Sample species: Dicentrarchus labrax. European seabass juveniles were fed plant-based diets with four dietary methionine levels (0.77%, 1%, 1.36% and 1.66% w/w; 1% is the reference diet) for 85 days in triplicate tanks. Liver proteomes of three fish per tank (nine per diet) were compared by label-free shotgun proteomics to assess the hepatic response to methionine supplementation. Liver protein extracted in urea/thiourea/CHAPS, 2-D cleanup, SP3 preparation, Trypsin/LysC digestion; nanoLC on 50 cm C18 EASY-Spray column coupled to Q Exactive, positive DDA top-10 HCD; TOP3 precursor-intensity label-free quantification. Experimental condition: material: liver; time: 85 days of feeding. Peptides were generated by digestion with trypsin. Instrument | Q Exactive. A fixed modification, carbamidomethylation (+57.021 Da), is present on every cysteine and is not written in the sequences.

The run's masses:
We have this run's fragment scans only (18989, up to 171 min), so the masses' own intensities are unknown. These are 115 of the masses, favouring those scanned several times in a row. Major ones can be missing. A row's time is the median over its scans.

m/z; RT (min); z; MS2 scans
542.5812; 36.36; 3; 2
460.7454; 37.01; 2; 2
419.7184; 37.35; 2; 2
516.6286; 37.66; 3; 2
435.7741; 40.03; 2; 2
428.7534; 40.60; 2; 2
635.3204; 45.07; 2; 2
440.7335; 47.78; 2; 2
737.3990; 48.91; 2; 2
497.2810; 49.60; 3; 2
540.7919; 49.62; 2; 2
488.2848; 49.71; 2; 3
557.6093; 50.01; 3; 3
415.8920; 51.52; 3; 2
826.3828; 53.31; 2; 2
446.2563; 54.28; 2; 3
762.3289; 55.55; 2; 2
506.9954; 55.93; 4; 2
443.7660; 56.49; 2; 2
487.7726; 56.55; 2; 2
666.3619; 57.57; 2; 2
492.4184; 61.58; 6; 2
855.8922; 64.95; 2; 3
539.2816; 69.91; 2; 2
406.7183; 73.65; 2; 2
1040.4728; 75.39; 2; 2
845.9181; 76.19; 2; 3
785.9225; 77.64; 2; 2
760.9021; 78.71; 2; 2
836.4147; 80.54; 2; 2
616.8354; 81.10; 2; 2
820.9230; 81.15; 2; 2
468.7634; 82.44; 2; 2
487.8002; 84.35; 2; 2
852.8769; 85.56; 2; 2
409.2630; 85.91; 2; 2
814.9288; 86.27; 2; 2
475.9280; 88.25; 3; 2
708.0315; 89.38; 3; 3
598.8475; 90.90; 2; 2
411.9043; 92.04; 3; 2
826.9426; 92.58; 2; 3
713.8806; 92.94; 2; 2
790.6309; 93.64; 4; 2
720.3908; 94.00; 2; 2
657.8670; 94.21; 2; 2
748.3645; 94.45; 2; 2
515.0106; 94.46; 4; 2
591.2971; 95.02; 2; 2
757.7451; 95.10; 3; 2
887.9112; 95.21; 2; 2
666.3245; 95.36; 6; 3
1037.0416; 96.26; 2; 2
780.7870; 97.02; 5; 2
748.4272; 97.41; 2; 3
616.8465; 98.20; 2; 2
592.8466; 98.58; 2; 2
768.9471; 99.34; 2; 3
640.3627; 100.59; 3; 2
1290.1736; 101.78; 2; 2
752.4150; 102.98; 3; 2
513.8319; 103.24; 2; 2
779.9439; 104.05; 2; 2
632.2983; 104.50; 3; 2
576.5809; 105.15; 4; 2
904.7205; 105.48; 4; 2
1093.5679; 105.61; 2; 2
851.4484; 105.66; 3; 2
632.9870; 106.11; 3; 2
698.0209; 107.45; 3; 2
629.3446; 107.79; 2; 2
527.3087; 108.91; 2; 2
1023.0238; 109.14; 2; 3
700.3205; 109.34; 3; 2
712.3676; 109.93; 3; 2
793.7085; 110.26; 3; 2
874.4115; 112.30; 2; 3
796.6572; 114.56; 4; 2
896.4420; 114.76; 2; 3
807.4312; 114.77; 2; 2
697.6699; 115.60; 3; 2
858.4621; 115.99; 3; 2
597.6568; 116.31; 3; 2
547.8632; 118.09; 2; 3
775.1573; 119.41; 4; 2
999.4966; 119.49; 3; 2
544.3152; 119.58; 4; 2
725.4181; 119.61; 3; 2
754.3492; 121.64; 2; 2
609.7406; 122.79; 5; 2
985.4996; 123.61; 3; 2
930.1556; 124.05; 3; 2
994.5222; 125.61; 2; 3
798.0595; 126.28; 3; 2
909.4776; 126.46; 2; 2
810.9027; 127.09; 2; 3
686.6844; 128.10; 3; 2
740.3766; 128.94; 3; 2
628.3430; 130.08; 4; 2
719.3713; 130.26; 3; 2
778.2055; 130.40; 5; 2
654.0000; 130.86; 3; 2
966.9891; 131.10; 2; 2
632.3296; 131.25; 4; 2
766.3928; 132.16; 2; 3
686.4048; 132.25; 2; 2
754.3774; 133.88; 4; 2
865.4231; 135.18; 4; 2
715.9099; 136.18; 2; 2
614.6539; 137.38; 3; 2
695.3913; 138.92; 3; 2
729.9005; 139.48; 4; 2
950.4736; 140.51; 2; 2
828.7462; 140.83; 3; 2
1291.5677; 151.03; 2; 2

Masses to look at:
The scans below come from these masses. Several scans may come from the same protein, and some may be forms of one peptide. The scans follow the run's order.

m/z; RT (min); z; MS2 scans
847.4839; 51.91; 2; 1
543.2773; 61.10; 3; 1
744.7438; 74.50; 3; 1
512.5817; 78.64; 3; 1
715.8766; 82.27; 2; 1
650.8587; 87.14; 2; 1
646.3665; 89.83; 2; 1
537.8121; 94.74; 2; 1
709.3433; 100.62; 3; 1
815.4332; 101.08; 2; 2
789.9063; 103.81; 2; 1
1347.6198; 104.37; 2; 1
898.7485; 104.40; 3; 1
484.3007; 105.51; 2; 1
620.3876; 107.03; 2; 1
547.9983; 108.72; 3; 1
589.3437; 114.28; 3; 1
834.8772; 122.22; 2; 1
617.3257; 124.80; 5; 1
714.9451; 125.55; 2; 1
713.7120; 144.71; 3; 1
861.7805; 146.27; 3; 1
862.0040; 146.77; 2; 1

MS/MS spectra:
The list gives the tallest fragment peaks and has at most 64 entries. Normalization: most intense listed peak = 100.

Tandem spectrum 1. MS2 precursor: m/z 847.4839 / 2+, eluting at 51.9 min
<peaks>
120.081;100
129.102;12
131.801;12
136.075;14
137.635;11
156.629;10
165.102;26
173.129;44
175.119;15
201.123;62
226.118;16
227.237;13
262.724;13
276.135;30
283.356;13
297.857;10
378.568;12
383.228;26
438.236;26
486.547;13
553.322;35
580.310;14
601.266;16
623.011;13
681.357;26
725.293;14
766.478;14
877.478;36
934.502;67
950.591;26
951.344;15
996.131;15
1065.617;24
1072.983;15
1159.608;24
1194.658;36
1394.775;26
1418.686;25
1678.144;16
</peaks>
Top candidate: SIVTVEDGKLVHIQR
Match confidence: high, 99%
From: Cellular retinoic acid-binding protein 1 (A0A8C4EBW9)
Explained peaks:
  173.13 a2
  175.12 y1
  201.12 b2
  383.23 b4-H2O
  553.32 y4
  950.59 y8
  1065.62 y9
  1194.66 y10
  1394.78 y12
Likely also present: FQDSGPQGPVGSVYQK, charge 2, m/z 847.41; its peaks: b2 276.14, y3 438.24, y6 681.36, y8 877.48, y9 934.50, y11 1159.61, y14 1418.69

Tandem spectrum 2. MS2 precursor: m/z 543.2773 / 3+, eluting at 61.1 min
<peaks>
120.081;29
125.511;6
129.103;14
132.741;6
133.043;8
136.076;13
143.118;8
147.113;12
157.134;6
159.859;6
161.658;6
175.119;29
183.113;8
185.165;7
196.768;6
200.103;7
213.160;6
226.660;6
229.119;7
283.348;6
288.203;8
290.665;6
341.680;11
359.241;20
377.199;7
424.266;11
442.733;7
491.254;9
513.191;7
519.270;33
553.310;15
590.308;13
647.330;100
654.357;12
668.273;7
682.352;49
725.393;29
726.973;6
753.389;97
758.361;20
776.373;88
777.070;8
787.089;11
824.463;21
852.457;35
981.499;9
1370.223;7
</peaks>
Top candidate: RPGLEEAVEGACAIR
Match confidence: high, 99%
From: Isoleucine--tRNA ligase, mitochondrial (iars2, A0A8C4GS66)
Explained peaks:
  133.04 imm C(cam)
  175.12 y1
  229.12 internal VE
  288.20 y2
  341.68 b6++
  359.24 y3
  377.20 b7++
  424.27 b4
  491.25 b9++
  519.27 y4
  553.31 b5
  590.31 y5
  647.33 y6
  654.36 a6
  682.35 b6
  725.39 a7
  753.39 b7
  758.36 y7-H2O
  776.37 y7
  824.46 a8
  852.46 b8
  981.50 b9

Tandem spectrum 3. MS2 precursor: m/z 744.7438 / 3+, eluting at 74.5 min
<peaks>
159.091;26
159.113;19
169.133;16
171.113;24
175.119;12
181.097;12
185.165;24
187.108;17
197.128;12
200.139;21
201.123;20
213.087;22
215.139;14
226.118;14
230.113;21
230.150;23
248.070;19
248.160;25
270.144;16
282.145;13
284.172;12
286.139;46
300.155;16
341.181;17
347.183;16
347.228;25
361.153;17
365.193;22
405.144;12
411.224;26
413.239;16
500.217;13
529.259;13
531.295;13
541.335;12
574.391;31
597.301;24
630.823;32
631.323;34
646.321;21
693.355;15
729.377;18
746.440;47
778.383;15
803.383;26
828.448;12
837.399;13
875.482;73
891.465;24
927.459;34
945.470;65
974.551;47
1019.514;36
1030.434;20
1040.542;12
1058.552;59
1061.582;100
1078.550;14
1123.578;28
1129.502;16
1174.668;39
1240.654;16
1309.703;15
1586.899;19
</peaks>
Top candidate: IGN[+0.9840]MTKPTTIISVEGDKVTVK
Match confidence: high, 98%
From: Cellular retinoic acid-binding protein 1 (A0A8C4EBW9)
Explained peaks:
  159.11 internal SV-CO
  171.11 b2
  187.11 internal SV
  201.12 internal IS
  215.14 y4-NH3++
  230.15 internal TK
  282.15 internal PTT-H2O
  286.14 b3
  300.16 internal PTT
  347.23 y3
  405.14 internal GN[+0.9840]MT
  413.24 internal PTTI
  500.22 b5-H2O
  531.30 y10++
  574.39 y5
  646.32 b6
  746.44 y7
  875.48 y8
  927.46 b9-H2O
  945.47 b9
  974.55 y9
  1040.54 b10-H2O
  1058.55 b10
  1061.58 y10
  1174.67 y11
  1240.65 b12-H2O
  1586.90 y15

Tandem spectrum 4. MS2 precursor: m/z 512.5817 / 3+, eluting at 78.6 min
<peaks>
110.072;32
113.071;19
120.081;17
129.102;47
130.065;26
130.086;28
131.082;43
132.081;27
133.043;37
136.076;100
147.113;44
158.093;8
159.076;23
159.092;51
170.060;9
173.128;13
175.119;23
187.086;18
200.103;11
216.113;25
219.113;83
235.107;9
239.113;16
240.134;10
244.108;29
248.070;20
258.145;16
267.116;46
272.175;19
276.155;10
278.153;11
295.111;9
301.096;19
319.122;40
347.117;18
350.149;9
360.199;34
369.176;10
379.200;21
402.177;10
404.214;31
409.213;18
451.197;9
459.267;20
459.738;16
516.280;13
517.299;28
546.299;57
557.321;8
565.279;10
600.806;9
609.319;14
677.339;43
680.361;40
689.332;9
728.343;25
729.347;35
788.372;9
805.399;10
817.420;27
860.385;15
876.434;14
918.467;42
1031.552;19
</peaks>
Top candidate: ASCWLTHYLGAEK
Match confidence: high, 99%
From: MOSC domain-containing protein (marc1, A0A8C4NRI8)
Explained peaks:
  110.07 imm H
  129.10 y1-H2O
  130.09 y1-NH3
  131.08 a2
  133.04 imm C(cam)
  136.08 imm Y
  147.11 y1
  159.08 b2
  159.09 imm W
  239.11 internal TH
  248.07 internal SC
  258.15 y2-H2O
  276.16 y2
  301.10 b3-H2O
  319.12 internal CW-CO
  347.12 internal CW
  402.18 internal THY
  404.21 y4
  409.21 y7++
  459.74 y8++
  516.28 y9++
  517.30 y5
  600.81 y10-NH3++
  609.32 y10++
  680.36 y6
  689.33 y11++
  817.42 y7
  918.47 y8
  1031.55 y9

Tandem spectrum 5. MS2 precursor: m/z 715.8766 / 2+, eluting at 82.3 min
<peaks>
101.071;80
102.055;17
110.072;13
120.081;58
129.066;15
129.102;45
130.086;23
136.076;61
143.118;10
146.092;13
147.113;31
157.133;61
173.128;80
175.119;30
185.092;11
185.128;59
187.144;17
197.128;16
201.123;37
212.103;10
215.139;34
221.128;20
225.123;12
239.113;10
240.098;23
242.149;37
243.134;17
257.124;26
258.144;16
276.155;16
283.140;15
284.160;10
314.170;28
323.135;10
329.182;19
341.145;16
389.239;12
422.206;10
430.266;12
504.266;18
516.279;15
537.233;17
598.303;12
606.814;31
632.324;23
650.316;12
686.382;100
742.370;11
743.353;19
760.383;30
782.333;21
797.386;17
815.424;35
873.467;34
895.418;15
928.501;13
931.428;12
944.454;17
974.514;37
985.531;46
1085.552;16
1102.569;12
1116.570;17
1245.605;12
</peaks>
Top candidate: SLQQTLQQDLEK
Match confidence: high, 99%
From: Bridge-like lipid transfer protein family member 3B (bltp3b, A0A8C4IVL5)
Explained peaks:
  101.07 imm Q
  102.06 imm E
  129.10 y1-H2O
  130.09 y1-NH3
  147.11 y1
  173.13 a2
  201.12 b2
  258.14 y2-H2O
  276.16 y2
  329.18 b3
  389.24 y3
  504.27 y4
  606.81 y10-H2O++
  632.32 y5
  742.37 y6-H2O
  743.35 y6-NH3
  760.38 y6
  873.47 y7
  974.51 y8
  1085.55 y9-NH3
  1102.57 y9

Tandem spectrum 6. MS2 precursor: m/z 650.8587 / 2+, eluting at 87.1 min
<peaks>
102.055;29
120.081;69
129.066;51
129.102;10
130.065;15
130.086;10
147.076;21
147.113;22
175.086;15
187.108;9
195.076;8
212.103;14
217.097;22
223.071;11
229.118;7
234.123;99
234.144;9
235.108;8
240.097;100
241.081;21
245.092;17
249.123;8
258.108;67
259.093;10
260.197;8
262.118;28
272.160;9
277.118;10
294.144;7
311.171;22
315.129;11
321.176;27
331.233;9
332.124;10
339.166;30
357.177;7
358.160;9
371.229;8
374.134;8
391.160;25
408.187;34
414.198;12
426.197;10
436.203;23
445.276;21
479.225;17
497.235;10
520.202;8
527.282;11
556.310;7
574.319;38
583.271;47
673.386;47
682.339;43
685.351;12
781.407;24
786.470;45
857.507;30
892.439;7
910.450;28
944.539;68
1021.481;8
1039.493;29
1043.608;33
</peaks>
Top candidate: none found
Some peaks fit a peptide that may have been co-isolated: NFEEVVFDSSK, charge 2, m/z 650.81; its peaks: y1 147.11, y2 234.14, b2 262.12, y3 321.18, b3 391.16, y4 436.20, b4 520.20, y5 583.27, y6 682.34, y7 781.41, y8 910.45, y9 1039.49

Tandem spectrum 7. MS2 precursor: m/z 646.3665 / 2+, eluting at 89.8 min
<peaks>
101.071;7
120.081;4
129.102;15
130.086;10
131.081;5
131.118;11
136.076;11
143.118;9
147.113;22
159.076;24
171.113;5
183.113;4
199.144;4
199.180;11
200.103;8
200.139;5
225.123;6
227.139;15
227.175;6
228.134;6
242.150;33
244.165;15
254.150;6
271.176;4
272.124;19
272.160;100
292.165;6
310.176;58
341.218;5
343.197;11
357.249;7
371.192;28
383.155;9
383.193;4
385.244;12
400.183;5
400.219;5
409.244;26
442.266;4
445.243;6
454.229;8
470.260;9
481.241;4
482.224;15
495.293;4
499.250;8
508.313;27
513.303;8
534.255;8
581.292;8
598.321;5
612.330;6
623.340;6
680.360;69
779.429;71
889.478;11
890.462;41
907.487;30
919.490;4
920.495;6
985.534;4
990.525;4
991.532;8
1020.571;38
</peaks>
Top candidate: TGILQVGDVVYK
Match confidence: high, 99%
From: MOSC domain-containing protein (marc1, A0A8C4NRI8)
Explained peaks:
  101.07 imm Q
  129.10 y1-H2O
  130.09 y1-NH3
  131.08 a2
  136.08 imm Y
  143.12 internal GI-CO
  147.11 y1
  159.08 b2
  171.11 internal GI
  199.14 internal VV
  199.18 internal IL-CO
  200.14 internal QV-CO
  227.18 internal IL
  228.13 internal QV
  242.15 internal LQ
  244.17 a3
  254.15 b3-H2O
  272.12 internal VGD
  272.16 b3
  292.17 y2-H2O
  310.18 y2
  341.22 internal LQV
  357.25 a4
  371.19 internal VGDV
  385.24 b4
  400.18 internal QVGD
  409.24 y3
  445.24 y8-H2O++
  495.29 b5-H2O
  508.31 y4
  513.30 b5
  623.34 y5
  680.36 y6
  779.43 y7
  889.48 y8-H2O
  890.46 y8-NH3
  907.49 y8
  1020.57 y9

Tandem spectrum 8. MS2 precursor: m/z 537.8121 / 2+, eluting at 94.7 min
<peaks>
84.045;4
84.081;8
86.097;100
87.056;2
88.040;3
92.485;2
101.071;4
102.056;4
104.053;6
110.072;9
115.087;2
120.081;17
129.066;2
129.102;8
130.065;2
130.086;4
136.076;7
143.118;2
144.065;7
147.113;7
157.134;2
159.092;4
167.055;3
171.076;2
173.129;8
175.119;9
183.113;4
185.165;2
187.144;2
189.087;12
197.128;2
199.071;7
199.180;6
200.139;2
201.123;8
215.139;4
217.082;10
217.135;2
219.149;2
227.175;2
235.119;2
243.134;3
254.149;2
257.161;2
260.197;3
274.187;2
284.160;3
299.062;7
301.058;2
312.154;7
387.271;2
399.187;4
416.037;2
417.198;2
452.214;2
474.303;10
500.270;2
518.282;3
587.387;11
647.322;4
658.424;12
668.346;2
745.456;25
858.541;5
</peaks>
Top candidate: DTLSAISLVR
Match confidence: high, 99%
From: KIAA1522 (LOC127361577, A0A8C4EAC5)
Explained peaks:
  86.10 imm L/I
  88.04 a1
  173.13 internal LS-CO
  175.12 y1
  183.11 internal LS-H2O
  187.14 internal TL-CO
  189.09 a2
  197.13 internal TL-H2O
  199.07 b2-H2O
  201.12 internal LS
  215.14 internal TL
  217.08 b2
  257.16 y2-NH3
  274.19 y2
  312.15 b3-H2O
  387.27 y3
  399.19 b4-H2O
  417.20 b4
  474.30 y4
  587.39 y5
  658.42 y6
  745.46 y7
  858.54 y8

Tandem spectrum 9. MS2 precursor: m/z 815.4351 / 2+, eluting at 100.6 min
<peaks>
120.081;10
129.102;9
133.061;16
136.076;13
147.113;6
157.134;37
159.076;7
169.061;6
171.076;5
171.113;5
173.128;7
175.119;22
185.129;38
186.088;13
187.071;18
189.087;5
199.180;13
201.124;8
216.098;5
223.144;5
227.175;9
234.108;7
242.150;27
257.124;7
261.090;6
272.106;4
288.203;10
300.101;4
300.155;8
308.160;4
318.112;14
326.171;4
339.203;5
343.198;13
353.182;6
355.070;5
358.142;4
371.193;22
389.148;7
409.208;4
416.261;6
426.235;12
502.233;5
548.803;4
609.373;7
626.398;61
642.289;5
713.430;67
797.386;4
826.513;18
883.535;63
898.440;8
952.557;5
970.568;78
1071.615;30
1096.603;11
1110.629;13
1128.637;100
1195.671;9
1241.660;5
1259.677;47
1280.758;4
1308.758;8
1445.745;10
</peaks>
Top candidate: ALGEMGTSGLSPLQIR
Match confidence: high, 99%
From: Isoleucine--tRNA ligase, mitochondrial (iars2, A0A8C4GS66)
Explained peaks:
  157.13 a2
  159.08 internal GT
  169.06 internal GE-H2O
  171.08 internal TS-H2O
  171.11 internal LG
  173.13 internal LS-CO
  175.12 y1
  185.13 b2
  187.07 internal GE
  189.09 internal TS
  201.12 internal LS
  242.15 b3
  261.09 internal EM
  288.20 y2
  300.10 internal GEM-H2O
  300.16 internal LGE
  318.11 internal GEM
  339.20 internal PLQ
  343.20 a4
  353.18 b4-H2O
  371.19 b4
  416.26 y3
  426.24 internal SPLQ
  502.23 b5
  609.37 y5-NH3
  626.40 y5
  642.29 b7-H2O
  713.43 y6
  826.51 y7
  883.54 y8
  952.56 y9-H2O
  970.57 y9
  1071.62 y10
  1110.63 y11-H2O
  1128.64 y11
  1241.66 y12-H2O
  1259.68 y12
  1445.75 y14

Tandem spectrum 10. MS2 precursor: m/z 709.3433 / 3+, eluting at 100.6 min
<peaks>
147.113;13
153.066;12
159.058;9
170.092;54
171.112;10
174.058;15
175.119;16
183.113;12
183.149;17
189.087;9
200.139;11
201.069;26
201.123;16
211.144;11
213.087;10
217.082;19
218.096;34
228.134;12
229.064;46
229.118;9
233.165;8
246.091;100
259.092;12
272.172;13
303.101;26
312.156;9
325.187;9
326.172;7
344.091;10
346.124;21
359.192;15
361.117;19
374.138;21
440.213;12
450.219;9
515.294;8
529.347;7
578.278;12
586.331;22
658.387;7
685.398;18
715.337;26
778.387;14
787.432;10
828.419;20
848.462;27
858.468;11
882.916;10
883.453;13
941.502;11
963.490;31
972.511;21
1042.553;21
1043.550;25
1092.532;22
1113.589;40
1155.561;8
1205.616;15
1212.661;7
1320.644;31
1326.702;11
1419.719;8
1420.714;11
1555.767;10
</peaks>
Top candidate: NMDPLNDNVATLLHQSTDK
Match confidence: high, 99%
From: Myosin-10 (LOC127356306, A0A8C4I0B1)
Explained peaks:
  147.11 y1
  218.10 a2
  229.06 b2-NH3
  246.09 b2
  325.19 internal PLN
  326.17 internal DPL
  344.09 b3-NH3
  361.12 b3
  440.21 internal DPLN
  450.22 y4
  578.28 y5
  715.34 y6
  778.39 y14++
  828.42 y7
  883.45 y16++
  941.50 y8
  1042.55 y9
  1043.55 y9 isotope
  1113.59 y10
  1212.66 y11
  1326.70 y12
  1555.77 y14

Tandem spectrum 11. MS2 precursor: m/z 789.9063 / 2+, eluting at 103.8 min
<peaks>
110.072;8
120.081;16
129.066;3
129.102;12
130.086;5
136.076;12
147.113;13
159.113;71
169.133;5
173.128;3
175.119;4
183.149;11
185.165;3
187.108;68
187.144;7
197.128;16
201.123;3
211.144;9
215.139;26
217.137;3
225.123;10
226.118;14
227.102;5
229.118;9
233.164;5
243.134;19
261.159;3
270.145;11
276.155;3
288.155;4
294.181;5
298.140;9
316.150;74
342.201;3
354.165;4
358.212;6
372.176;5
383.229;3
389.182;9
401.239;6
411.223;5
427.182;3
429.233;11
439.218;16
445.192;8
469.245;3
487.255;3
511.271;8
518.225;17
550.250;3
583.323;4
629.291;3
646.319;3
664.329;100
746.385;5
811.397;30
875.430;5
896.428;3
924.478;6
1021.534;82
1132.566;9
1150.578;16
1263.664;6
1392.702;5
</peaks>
Top candidate: SVEIEPLFPQYEK
Match confidence: high, 99%
From: MOSC domain-containing protein (marc1, A0A8C4NRI8)
Explained peaks:
  120.08 imm F
  129.10 y1-H2O
  130.09 y1-NH3
  136.08 imm Y
  147.11 y1
  159.11 a2
  183.15 internal PL-CO
  187.11 b2
  201.12 internal VE-CO
  211.14 internal PL
  215.14 internal EI-CO
  225.12 internal EI-H2O
  226.12 internal PQ
  227.10 internal EP
  229.12 internal VE
  233.16 internal LF-CO
  243.13 internal EI
  261.16 internal LF
  276.16 y2
  288.16 a3
  298.14 b3-H2O
  316.15 b3
  342.20 internal VEI
  354.17 internal EIE-H2O
  358.21 internal PLF
  372.18 internal EIE
  389.18 internal PQY
  401.24 a4
  411.22 b4-H2O
  429.23 b4
  439.22 y3
  487.26 internal EPLF
  511.27 y8++
  518.23 internal PQYE
  550.25 y4-NH3
  583.32 internal PLFPQ
  646.32 y5-H2O
  664.33 y5
  746.39 y12++
  811.40 y6
  924.48 y7
  1021.53 y8
  1132.57 y9-H2O
  1150.58 y9
  1263.66 y10
  1392.70 y11

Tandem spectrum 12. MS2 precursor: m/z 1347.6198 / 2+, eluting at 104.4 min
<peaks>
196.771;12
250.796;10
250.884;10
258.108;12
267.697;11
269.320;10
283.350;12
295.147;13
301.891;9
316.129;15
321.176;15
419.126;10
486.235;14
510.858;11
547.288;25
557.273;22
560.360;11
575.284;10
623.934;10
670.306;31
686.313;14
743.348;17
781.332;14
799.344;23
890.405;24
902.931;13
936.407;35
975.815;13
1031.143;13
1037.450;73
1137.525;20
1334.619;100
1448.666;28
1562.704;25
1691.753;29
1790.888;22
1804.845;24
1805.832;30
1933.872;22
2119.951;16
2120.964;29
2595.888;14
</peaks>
Top candidate: GFAEGLWEIENNPTVTHEGYESSK
Match confidence: high, 99%
From: PWWP domain-containing protein (LOC127357408, A0A8P4KNT8)
Explained peaks:
  258.11 internal AEG
  316.13 internal WE
  321.18 y3
  486.24 internal EGLW
  547.29 a6
  557.27 b6-H2O
  575.28 b6
  670.31 y6
  743.35 b7-H2O
  781.33 y7-H2O
  799.34 y7
  890.41 b8
  902.93 y16++
  936.41 y8
  1037.45 y9
  1334.62 y12
  1448.67 y13
  1562.70 y14
  1691.75 y15
  1804.85 y16
  1933.87 y17
  2119.95 y18
  2120.96 y18 isotope

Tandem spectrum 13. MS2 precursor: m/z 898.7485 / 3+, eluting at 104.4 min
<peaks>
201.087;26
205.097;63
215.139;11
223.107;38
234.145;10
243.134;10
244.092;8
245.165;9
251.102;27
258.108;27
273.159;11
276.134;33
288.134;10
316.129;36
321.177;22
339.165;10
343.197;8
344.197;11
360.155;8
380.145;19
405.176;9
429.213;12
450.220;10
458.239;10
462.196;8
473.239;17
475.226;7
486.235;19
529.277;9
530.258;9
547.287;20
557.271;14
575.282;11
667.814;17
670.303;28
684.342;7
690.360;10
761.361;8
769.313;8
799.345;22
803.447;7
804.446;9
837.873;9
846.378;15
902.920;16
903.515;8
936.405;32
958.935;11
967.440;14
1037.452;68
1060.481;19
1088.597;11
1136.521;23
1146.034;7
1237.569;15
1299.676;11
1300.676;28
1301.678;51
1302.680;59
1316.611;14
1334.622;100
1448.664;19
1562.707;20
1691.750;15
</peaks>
Same neutral mass as scan 12, at another charge and at about the same time. The peaks in common include that scan's y7, y8, y9, y12, y13, y14, y15 and y16++.
Top candidate: GFAEGLWEIENNPTVTHEGYESSK
Match confidence: high, 99%
From: PWWP domain-containing protein (LOC127357408, A0A8P4KNT8)
Explained peaks:
  201.09 internal AE
  205.10 b2
  215.14 internal EI-CO
  234.15 y2
  243.13 internal EI
  244.09 internal EN
  258.11 internal AEG
  276.13 b3
  288.13 internal WE-CO
  316.13 internal WE
  321.18 y3
  380.15 internal YES
  405.18 b4
  429.21 internal LWE
  450.22 y4
  462.20 b5
  486.24 internal EGLW
  547.29 a6
  557.27 b6-H2O
  575.28 b6
  667.81 y12++
  670.30 y6
  761.36 b7
  799.35 y7
  837.87 y15-NH3++
  846.38 y15++
  902.92 y16++
  936.41 y8
  958.94 y17-NH3++
  967.44 y17++
  1037.45 y9
  1060.48 y18++
  1136.52 y10
  1237.57 y11
  1316.61 y12-H2O
  1334.62 y12
  1448.66 y13
  1562.71 y14
  1691.75 y15

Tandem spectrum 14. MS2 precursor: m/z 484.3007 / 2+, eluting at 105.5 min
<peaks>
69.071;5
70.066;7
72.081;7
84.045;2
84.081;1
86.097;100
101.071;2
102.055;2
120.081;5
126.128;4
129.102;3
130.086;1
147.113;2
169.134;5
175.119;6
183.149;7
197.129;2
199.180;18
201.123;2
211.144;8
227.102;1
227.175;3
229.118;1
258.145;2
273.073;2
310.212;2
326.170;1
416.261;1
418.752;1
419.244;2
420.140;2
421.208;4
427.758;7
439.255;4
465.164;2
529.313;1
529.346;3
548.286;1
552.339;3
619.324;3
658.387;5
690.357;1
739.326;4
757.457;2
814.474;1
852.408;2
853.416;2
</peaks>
Top candidate: VIPLELQR
Match confidence: low, 60%
Other contenders: other [low, 40%]
From: USP domain-containing protein (usp40, A0A8P4KIW4), if the peptide is right
Explained peaks:
  70.07 imm P
  72.08 imm V
  84.05 imm E-H2O
  86.10 imm L/I
  101.07 imm Q
  102.06 imm E
  175.12 y1
  183.15 internal IP-CO
  211.14 internal IP
  310.21 b3
  416.26 y3
  552.34 b5
  658.39 y5

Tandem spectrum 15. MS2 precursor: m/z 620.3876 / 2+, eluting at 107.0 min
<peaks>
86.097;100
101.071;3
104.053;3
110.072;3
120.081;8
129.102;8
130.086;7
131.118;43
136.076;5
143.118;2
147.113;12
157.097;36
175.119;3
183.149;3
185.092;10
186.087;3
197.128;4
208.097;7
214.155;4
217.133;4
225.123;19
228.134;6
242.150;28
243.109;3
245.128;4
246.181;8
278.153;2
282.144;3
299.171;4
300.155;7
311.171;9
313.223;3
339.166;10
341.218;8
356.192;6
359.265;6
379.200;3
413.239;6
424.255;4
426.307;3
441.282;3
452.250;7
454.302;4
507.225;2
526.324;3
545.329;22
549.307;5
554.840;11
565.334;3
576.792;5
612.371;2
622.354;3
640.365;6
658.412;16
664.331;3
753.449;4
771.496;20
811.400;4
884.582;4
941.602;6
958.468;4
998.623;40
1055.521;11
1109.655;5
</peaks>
Top candidate: LQGGILLGEIVK
Match confidence: high, 99%
From: Lysosomal acid phosphatase (gpr137c, A0A8P4G9H2)
Explained peaks:
  86.10 imm L/I
  101.07 imm Q
  129.10 y1-H2O
  130.09 y1-NH3
  147.11 y1
  186.09 internal QG
  214.16 a2
  225.12 b2-NH3
  228.13 internal GGI
  242.15 b2
  243.11 internal QGG
  246.18 y2
  282.14 b3-NH3
  299.17 b3
  300.16 internal LGE
  339.17 b4-NH3
  341.22 internal GGIL
  356.19 b4
  359.27 y3
  413.24 internal LLGE
  452.25 b5-NH3
  545.33 y5
  554.84 y11-H2O++
  565.33 b6-NH3
  658.41 y6
  771.50 y7
  884.58 y8
  941.60 y9
  998.62 y10
  1109.66 y11-NH3

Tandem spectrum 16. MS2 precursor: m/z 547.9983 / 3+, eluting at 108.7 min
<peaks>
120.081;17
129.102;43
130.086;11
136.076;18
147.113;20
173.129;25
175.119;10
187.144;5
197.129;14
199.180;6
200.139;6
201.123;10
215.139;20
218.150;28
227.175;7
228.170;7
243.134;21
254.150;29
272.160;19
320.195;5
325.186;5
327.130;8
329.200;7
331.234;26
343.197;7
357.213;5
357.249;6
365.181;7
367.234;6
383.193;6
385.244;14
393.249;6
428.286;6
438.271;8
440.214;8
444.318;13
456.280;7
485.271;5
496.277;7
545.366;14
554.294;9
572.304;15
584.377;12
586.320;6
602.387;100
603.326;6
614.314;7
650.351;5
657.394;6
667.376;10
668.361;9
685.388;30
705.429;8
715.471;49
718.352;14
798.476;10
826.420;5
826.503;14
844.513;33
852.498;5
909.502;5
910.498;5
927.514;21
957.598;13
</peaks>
Top candidate: VKEQSILELGTLLAK
Match confidence: high, 99%
From: 26S proteasome non-ATPase regulatory subunit 11 (PSMD11, E6ZI09)
Explained peaks:
  129.10 y1-H2O
  130.09 y1-NH3
  147.11 y1
  187.14 internal TL-CO
  197.13 internal TL-H2O
  199.18 internal IL-CO
  200.14 y2-H2O
  201.12 y2-NH3
  215.14 internal TL
  218.15 y2
  227.18 internal IL
  228.17 b2
  243.13 internal LE
  254.15 internal LGT-H2O
  272.16 internal LGT
  331.23 y3
  343.20 b6++
  357.21 b3
  385.24 internal LGTL
  444.32 y4
  485.27 b4
  545.37 y5
  554.29 b5-H2O
  572.30 b5
  584.38 y6-H2O
  602.39 y6
  657.39 a6
  667.38 b6-H2O
  668.36 b6-NH3
  685.39 b6
  715.47 y7
  798.48 b7
  826.50 y8-H2O
  844.51 y8
  909.50 b8-H2O
  910.50 b8-H2O isotope
  927.51 b8
  957.60 y9

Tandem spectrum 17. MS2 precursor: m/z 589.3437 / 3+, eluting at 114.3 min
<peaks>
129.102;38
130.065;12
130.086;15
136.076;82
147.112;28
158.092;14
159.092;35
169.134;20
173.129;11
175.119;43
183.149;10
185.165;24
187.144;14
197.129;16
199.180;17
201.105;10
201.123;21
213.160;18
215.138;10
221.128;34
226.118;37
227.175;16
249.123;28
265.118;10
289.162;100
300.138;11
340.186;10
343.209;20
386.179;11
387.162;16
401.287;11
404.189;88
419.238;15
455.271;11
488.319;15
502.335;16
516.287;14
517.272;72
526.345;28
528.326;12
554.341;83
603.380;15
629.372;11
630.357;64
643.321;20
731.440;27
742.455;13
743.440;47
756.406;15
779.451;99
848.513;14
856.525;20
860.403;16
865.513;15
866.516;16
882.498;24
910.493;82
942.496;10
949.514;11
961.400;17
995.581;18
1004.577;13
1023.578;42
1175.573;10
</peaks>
Top candidate: RLQGVPQMLILLN[+0.9840]GGR
Match confidence: high, 99%
From: Collagen, type VI, alpha 3 (A0A8P4KB90)
Explained peaks:
  158.09 y1-NH3
  169.13 internal VP-CO
  175.12 y1
  197.13 internal VP
  199.18 internal LI-CO
  226.12 internal PQ
  227.18 internal LI
  289.16 y3
  386.18 y4-H2O
  387.16 y4-NH3
  404.19 y4
  455.27 b4
  517.27 y5
  526.35 a5
  554.34 b5
  630.36 y6
  743.44 y7
  779.45 b7
  856.53 y8
  882.50 a8
  910.49 b8
  995.58 a9
  1023.58 b9

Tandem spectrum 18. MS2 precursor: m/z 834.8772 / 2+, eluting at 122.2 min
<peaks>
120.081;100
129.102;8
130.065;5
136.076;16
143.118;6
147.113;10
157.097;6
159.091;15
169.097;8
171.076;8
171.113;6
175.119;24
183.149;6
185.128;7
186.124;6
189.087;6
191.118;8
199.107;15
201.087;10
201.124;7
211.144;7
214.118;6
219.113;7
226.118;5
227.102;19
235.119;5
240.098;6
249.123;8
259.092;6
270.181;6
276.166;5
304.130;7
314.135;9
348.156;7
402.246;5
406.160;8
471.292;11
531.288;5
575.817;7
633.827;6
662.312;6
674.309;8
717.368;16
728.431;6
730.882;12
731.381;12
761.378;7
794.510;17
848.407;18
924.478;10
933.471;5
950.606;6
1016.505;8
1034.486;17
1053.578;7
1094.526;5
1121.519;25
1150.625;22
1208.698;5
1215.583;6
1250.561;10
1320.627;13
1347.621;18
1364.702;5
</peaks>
Top candidate: SSFPESWMWEVQR
Match confidence: high, 99%
From: Complement component 5 (A0A8P4K0Z8)
Explained peaks:
  120.08 imm F
  159.09 imm W
  175.12 y1
  304.13 b3-H2O
  314.14 internal PES
  402.25 y3
  531.29 y4
  674.31 y10++
  717.37 y5
  848.41 y6
  1034.49 y7
  1121.52 y8
  1250.56 y9
  1347.62 y10

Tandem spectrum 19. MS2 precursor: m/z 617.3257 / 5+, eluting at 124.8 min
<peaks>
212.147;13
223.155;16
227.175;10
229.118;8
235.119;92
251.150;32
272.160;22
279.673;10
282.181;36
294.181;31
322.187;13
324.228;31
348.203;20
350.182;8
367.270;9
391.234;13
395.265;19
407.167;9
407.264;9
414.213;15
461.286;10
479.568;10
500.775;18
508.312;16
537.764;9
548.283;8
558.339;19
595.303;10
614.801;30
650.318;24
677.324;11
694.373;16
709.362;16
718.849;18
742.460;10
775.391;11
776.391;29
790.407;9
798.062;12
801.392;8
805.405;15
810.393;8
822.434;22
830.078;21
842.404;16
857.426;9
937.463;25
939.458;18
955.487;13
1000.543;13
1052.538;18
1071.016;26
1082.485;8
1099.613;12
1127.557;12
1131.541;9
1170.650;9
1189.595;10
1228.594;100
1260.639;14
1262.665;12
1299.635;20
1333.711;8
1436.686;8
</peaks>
Top candidate: SIAPILPHLAEEVYLHAPGHDQGETLFK
Match confidence: high, 99%
From: Isoleucine--tRNA ligase, mitochondrial (iars2, A0A8C4GS66)
Explained peaks:
  223.16 internal HL-CO
  227.18 internal IL
  229.12 internal EV
  235.12 internal PH
  251.15 internal HL
  272.16 b3
  282.18 internal IAP
  294.18 y2
  322.19 internal HLA
  324.23 internal PIL
  348.20 internal LPH
  395.27 internal IAPI
  407.17 internal PGHD
  407.26 y3
  414.21 internal YLH
  461.29 internal ILPH
  479.57 y13+++
  508.31 y4
  537.76 y9++
  548.28 internal PHLAE
  558.34 internal PILPH
  614.80 y11++
  650.32 y12++
  677.32 internal PHLAEE
  694.37 y6
  718.85 y13++
  775.39 y14++
  805.41 y7-NH3
  822.43 y7
  830.08 y22+++
  937.46 y8
  1071.02 y19++
  1127.56 y20++
  1131.54 y10
  1228.59 y11
  1299.64 y12
  1436.69 y13

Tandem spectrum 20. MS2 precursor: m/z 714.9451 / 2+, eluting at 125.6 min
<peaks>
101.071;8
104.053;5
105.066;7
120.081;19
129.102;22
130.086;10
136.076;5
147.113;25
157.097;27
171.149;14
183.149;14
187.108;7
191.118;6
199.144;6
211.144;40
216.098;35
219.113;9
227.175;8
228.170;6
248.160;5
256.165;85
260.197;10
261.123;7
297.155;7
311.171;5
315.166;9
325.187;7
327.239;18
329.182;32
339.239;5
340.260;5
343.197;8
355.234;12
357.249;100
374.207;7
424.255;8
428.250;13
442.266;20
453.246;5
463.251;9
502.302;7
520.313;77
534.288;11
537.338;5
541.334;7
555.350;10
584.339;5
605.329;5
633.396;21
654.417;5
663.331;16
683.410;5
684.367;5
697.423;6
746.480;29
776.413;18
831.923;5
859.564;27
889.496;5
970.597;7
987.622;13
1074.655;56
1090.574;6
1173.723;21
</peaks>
Top candidate: VGVVSQLLIYPLK
Match confidence: high, 99%
From: MOSC domain-containing protein (marc1, A0A8C4NRI8)
Explained peaks:
  101.07 imm Q
  129.10 a2
  130.09 y1-NH3
  136.08 imm Y
  147.11 y1
  157.10 b2
  171.15 internal VV-CO
  183.15 internal PL-CO
  187.11 internal VS
  199.14 internal VV
  211.14 internal PL
  216.10 internal SQ
  227.18 internal LL
  228.17 a3
  256.17 b3
  260.20 y2
  261.12 internal YP
  297.16 internal VSQ-H2O
  311.17 internal SQL-H2O
  315.17 internal VSQ
  327.24 a4
  329.18 internal SQL
  339.24 y3-H2O
  340.26 internal LLI
  343.20 internal GVVS
  355.23 b4
  357.25 y3
  374.21 internal IYP
  424.26 b5-H2O
  428.25 internal VSQL
  442.27 b5
  502.30 y4-H2O
  520.31 y4
  633.40 y5
  683.41 b7
  746.48 y6
  859.56 y7
  970.60 y8-NH3
  987.62 y8
  1074.66 y9
  1173.72 y10

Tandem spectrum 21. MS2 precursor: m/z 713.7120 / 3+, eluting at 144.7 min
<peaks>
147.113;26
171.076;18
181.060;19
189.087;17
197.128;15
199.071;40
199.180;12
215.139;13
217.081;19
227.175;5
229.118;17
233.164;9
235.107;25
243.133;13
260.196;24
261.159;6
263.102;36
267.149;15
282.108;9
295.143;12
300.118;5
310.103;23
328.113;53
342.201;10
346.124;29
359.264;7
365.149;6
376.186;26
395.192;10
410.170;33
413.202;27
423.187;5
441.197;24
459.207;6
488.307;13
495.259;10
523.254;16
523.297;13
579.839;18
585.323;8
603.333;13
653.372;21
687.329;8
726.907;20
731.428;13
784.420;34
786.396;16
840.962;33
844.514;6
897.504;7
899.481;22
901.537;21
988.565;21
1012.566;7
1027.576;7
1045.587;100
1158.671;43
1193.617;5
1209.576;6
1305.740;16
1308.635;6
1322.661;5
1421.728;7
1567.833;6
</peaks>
Top candidate: ESEIIDFFLGSGLKDEVLK
Match confidence: high, 99%
From: Small ribosomal subunit protein uS5 (rps2, A0A8C4GQ81)
Explained peaks:
  147.11 y1
  189.09 a2
  199.07 b2-H2O
  199.18 internal II-CO
  215.14 internal EI-CO
  217.08 b2
  227.18 internal II
  229.12 internal ID
  233.16 internal FL-CO
  235.11 internal DF-CO
  243.13 internal EI
  260.20 y2
  261.16 internal FL
  263.10 internal DF
  267.15 internal FF-CO
  295.14 internal FF
  328.11 b3-H2O
  342.20 internal IID
  346.12 b3
  359.26 y3
  376.19 internal IDF
  410.17 internal DFF
  441.20 b4-H2O
  459.21 b4
  488.31 y4
  523.25 internal IDFF
  523.30 y10++
  579.84 y11++
  585.32 y5-H2O
  603.33 y5
  653.37 y12++
  726.91 y13++
  731.43 y6
  784.42 y14++
  840.96 y15++
  844.51 y7
  897.50 y16++
  901.54 y8
  988.57 y9
  1027.58 y10-H2O
  1045.59 y10
  1158.67 y11
  1305.74 y12
  1567.83 y14

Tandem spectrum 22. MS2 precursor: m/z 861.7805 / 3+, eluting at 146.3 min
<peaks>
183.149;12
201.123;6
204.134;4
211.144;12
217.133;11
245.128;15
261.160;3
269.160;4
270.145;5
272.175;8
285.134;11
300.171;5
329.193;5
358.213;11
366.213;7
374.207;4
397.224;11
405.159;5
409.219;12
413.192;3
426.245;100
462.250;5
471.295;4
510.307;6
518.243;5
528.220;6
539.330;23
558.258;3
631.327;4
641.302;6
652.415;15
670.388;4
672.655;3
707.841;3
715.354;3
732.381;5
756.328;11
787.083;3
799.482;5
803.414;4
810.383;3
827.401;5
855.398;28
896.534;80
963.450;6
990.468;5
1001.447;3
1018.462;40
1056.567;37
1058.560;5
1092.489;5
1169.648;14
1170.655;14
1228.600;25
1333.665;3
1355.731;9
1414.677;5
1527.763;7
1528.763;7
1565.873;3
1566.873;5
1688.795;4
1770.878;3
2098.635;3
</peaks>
Top candidate: FHQDIDVYPLWLCPFLLPPGR
Match confidence: high, 99%
From: Delta(24)-sterol reductase (dhcr24, A0A8C4E4I6)
Explained peaks:
  183.15 internal PL-CO
  211.14 internal PL
  217.13 internal PF-CO
  245.13 internal PF
  261.16 internal FL
  272.18 internal LW-CO
  285.13 b2
  300.17 internal LW
  329.19 y3
  358.21 internal PFL
  374.21 internal YPL
  397.22 internal PLW
  405.16 internal CPF
  409.22 y4-NH3
  413.19 b3
  426.25 y4
  471.30 internal PFLL
  510.31 internal PLWL
  518.24 internal LCPF
  528.22 b4
  539.33 y5
  558.26 b9++
  641.30 b5
  652.42 y6
  707.84 b11++
  756.33 b6
  799.48 y7
  827.40 a7
  855.40 b7
  896.53 y8
  990.47 a8
  1018.46 b8
  1056.57 y9
  1169.65 y10
  1170.66 y10 isotope
  1228.60 b10
  1355.73 y11
  1414.68 b11
  1527.76 b12
  1528.76 b12 isotope
  1565.87 y13
  1566.87 y13 isotope

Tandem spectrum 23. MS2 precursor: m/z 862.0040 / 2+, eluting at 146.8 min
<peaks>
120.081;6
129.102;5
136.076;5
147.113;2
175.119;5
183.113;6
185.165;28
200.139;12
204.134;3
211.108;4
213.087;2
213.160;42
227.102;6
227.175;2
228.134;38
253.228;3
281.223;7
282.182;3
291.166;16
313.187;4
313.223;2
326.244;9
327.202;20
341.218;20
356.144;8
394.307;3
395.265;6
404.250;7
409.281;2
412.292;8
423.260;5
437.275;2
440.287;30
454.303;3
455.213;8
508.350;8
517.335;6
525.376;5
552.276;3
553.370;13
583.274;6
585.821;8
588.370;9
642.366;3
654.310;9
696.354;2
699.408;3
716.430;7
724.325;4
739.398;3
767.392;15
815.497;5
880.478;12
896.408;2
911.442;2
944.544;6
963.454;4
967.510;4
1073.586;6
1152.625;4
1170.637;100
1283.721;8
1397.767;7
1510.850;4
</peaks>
Top candidate: IVLNLPEEVQALISGK
Match confidence: high, 99%
From: 26S proteasome non-ATPase regulatory subunit 11 (PSMD11, E6ZI09)
Explained peaks:
  129.10 y1-H2O
  147.11 y1
  185.17 a2
  200.14 internal LN-CO
  204.13 y2
  213.16 b2
  227.10 internal PE
  227.18 internal LI
  228.13 internal LN
  291.17 y3
  313.19 internal QAL
  326.24 b3
  327.20 internal VLN
  341.22 internal LNL
  356.14 internal PEE
  404.25 y4
  412.29 a4
  423.26 b4-NH3
  440.29 b4
  455.21 internal PEEV
  517.34 y5
  525.38 a5
  553.37 b5
  583.27 internal PEEVQ
  585.82 y11++
  588.37 y6
  642.37 y12++
  654.31 internal PEEVQA
  699.41 y7-NH3
  716.43 y7
  815.50 y8
  944.54 y9
  1073.59 y10
  1152.63 y11-H2O
  1170.64 y11
  1283.72 y12
  1397.77 y13
  1510.85 y14

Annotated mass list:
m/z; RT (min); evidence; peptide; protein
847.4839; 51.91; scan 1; SIVTVEDGKLVHIQR; Cellular retinoic acid-binding protein 1 (A0A8C4EBW9)
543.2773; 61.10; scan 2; RPGLEEAVEGACAIR; iars2
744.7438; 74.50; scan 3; IGN[+0.9840]MTKPTTIISVEGDKVTVK; Cellular retinoic acid-binding protein 1 (A0A8C4EBW9)
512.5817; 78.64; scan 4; ASCWLTHYLGAEK; marc1
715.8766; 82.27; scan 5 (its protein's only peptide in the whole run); SLQQTLQQDLEK; bltp3b (rests on one peptide)
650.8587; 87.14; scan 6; unknown; -
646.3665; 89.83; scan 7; TGILQVGDVVYK; marc1
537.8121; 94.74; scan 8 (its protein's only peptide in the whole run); DTLSAISLVR; KIAA1522 (A0A8C4EAC5) (rests on one peptide)
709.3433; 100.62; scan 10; NMDPLNDNVATLLHQSTDK; Myosin-10 (A0A8C4I0B1)
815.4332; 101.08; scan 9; ALGEMGTSGLSPLQIR; iars2
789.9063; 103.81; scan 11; SVEIEPLFPQYEK; marc1
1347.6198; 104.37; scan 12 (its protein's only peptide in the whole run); GFAEGLWEIENNPTVTHEGYESSK; PWWP domain-containing protein (A0A8P4KNT8) (rests on one peptide)
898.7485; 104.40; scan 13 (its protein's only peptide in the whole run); GFAEGLWEIENNPTVTHEGYESSK; PWWP domain-containing protein (A0A8P4KNT8) (rests on one peptide)
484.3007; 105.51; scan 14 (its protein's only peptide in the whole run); VIPLELQR (uncertain); usp40, if the peptide is right (rests on one peptide)
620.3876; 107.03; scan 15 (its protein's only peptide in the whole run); LQGGILLGEIVK; gpr137c (rests on one peptide)
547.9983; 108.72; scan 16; VKEQSILELGTLLAK; PSMD11
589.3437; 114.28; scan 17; RLQGVPQMLILLN[+0.9840]GGR; Collagen, type VI, alpha 3 (A0A8P4KB90)
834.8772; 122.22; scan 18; SSFPESWMWEVQR; Complement component 5 (A0A8P4K0Z8)
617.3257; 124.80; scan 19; SIAPILPHLAEEVYLHAPGHDQGETLFK; iars2
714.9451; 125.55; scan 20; VGVVSQLLIYPLK; marc1
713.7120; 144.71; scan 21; ESEIIDFFLGSGLKDEVLK; rps2
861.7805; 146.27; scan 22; FHQDIDVYPLWLCPFLLPPGR; dhcr24
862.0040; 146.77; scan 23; IVLNLPEEVQALISGK; PSMD11

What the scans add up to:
- Scans 1 and 3: 2 peptides of Cellular retinoic acid-binding protein 1 (A0A8C4EBW9). These scans cover residues 91-111 and 141-155 of its 191 residues.
- Scans 2, 9 and 19: 3 peptides of Isoleucine--tRNA ligase, mitochondrial (iars2, A0A8C4GS66). These scans cover residues 166-181, 859-886 and 898-912 of its 1039 residues.
- Scans 4, 7, 11 and 20: 4 peptides of MOSC domain-containing protein (marc1, A0A8C4NRI8). These scans cover residues 48-60, 157-169, 185-197 and 316-327 of its 330 residues.
- Scans 16 and 23: 2 peptides of 26S proteasome non-ATPase regulatory subunit 11 (PSMD11, E6ZI09). These scans cover residues 45-59 and 259-274 of its 422 residues.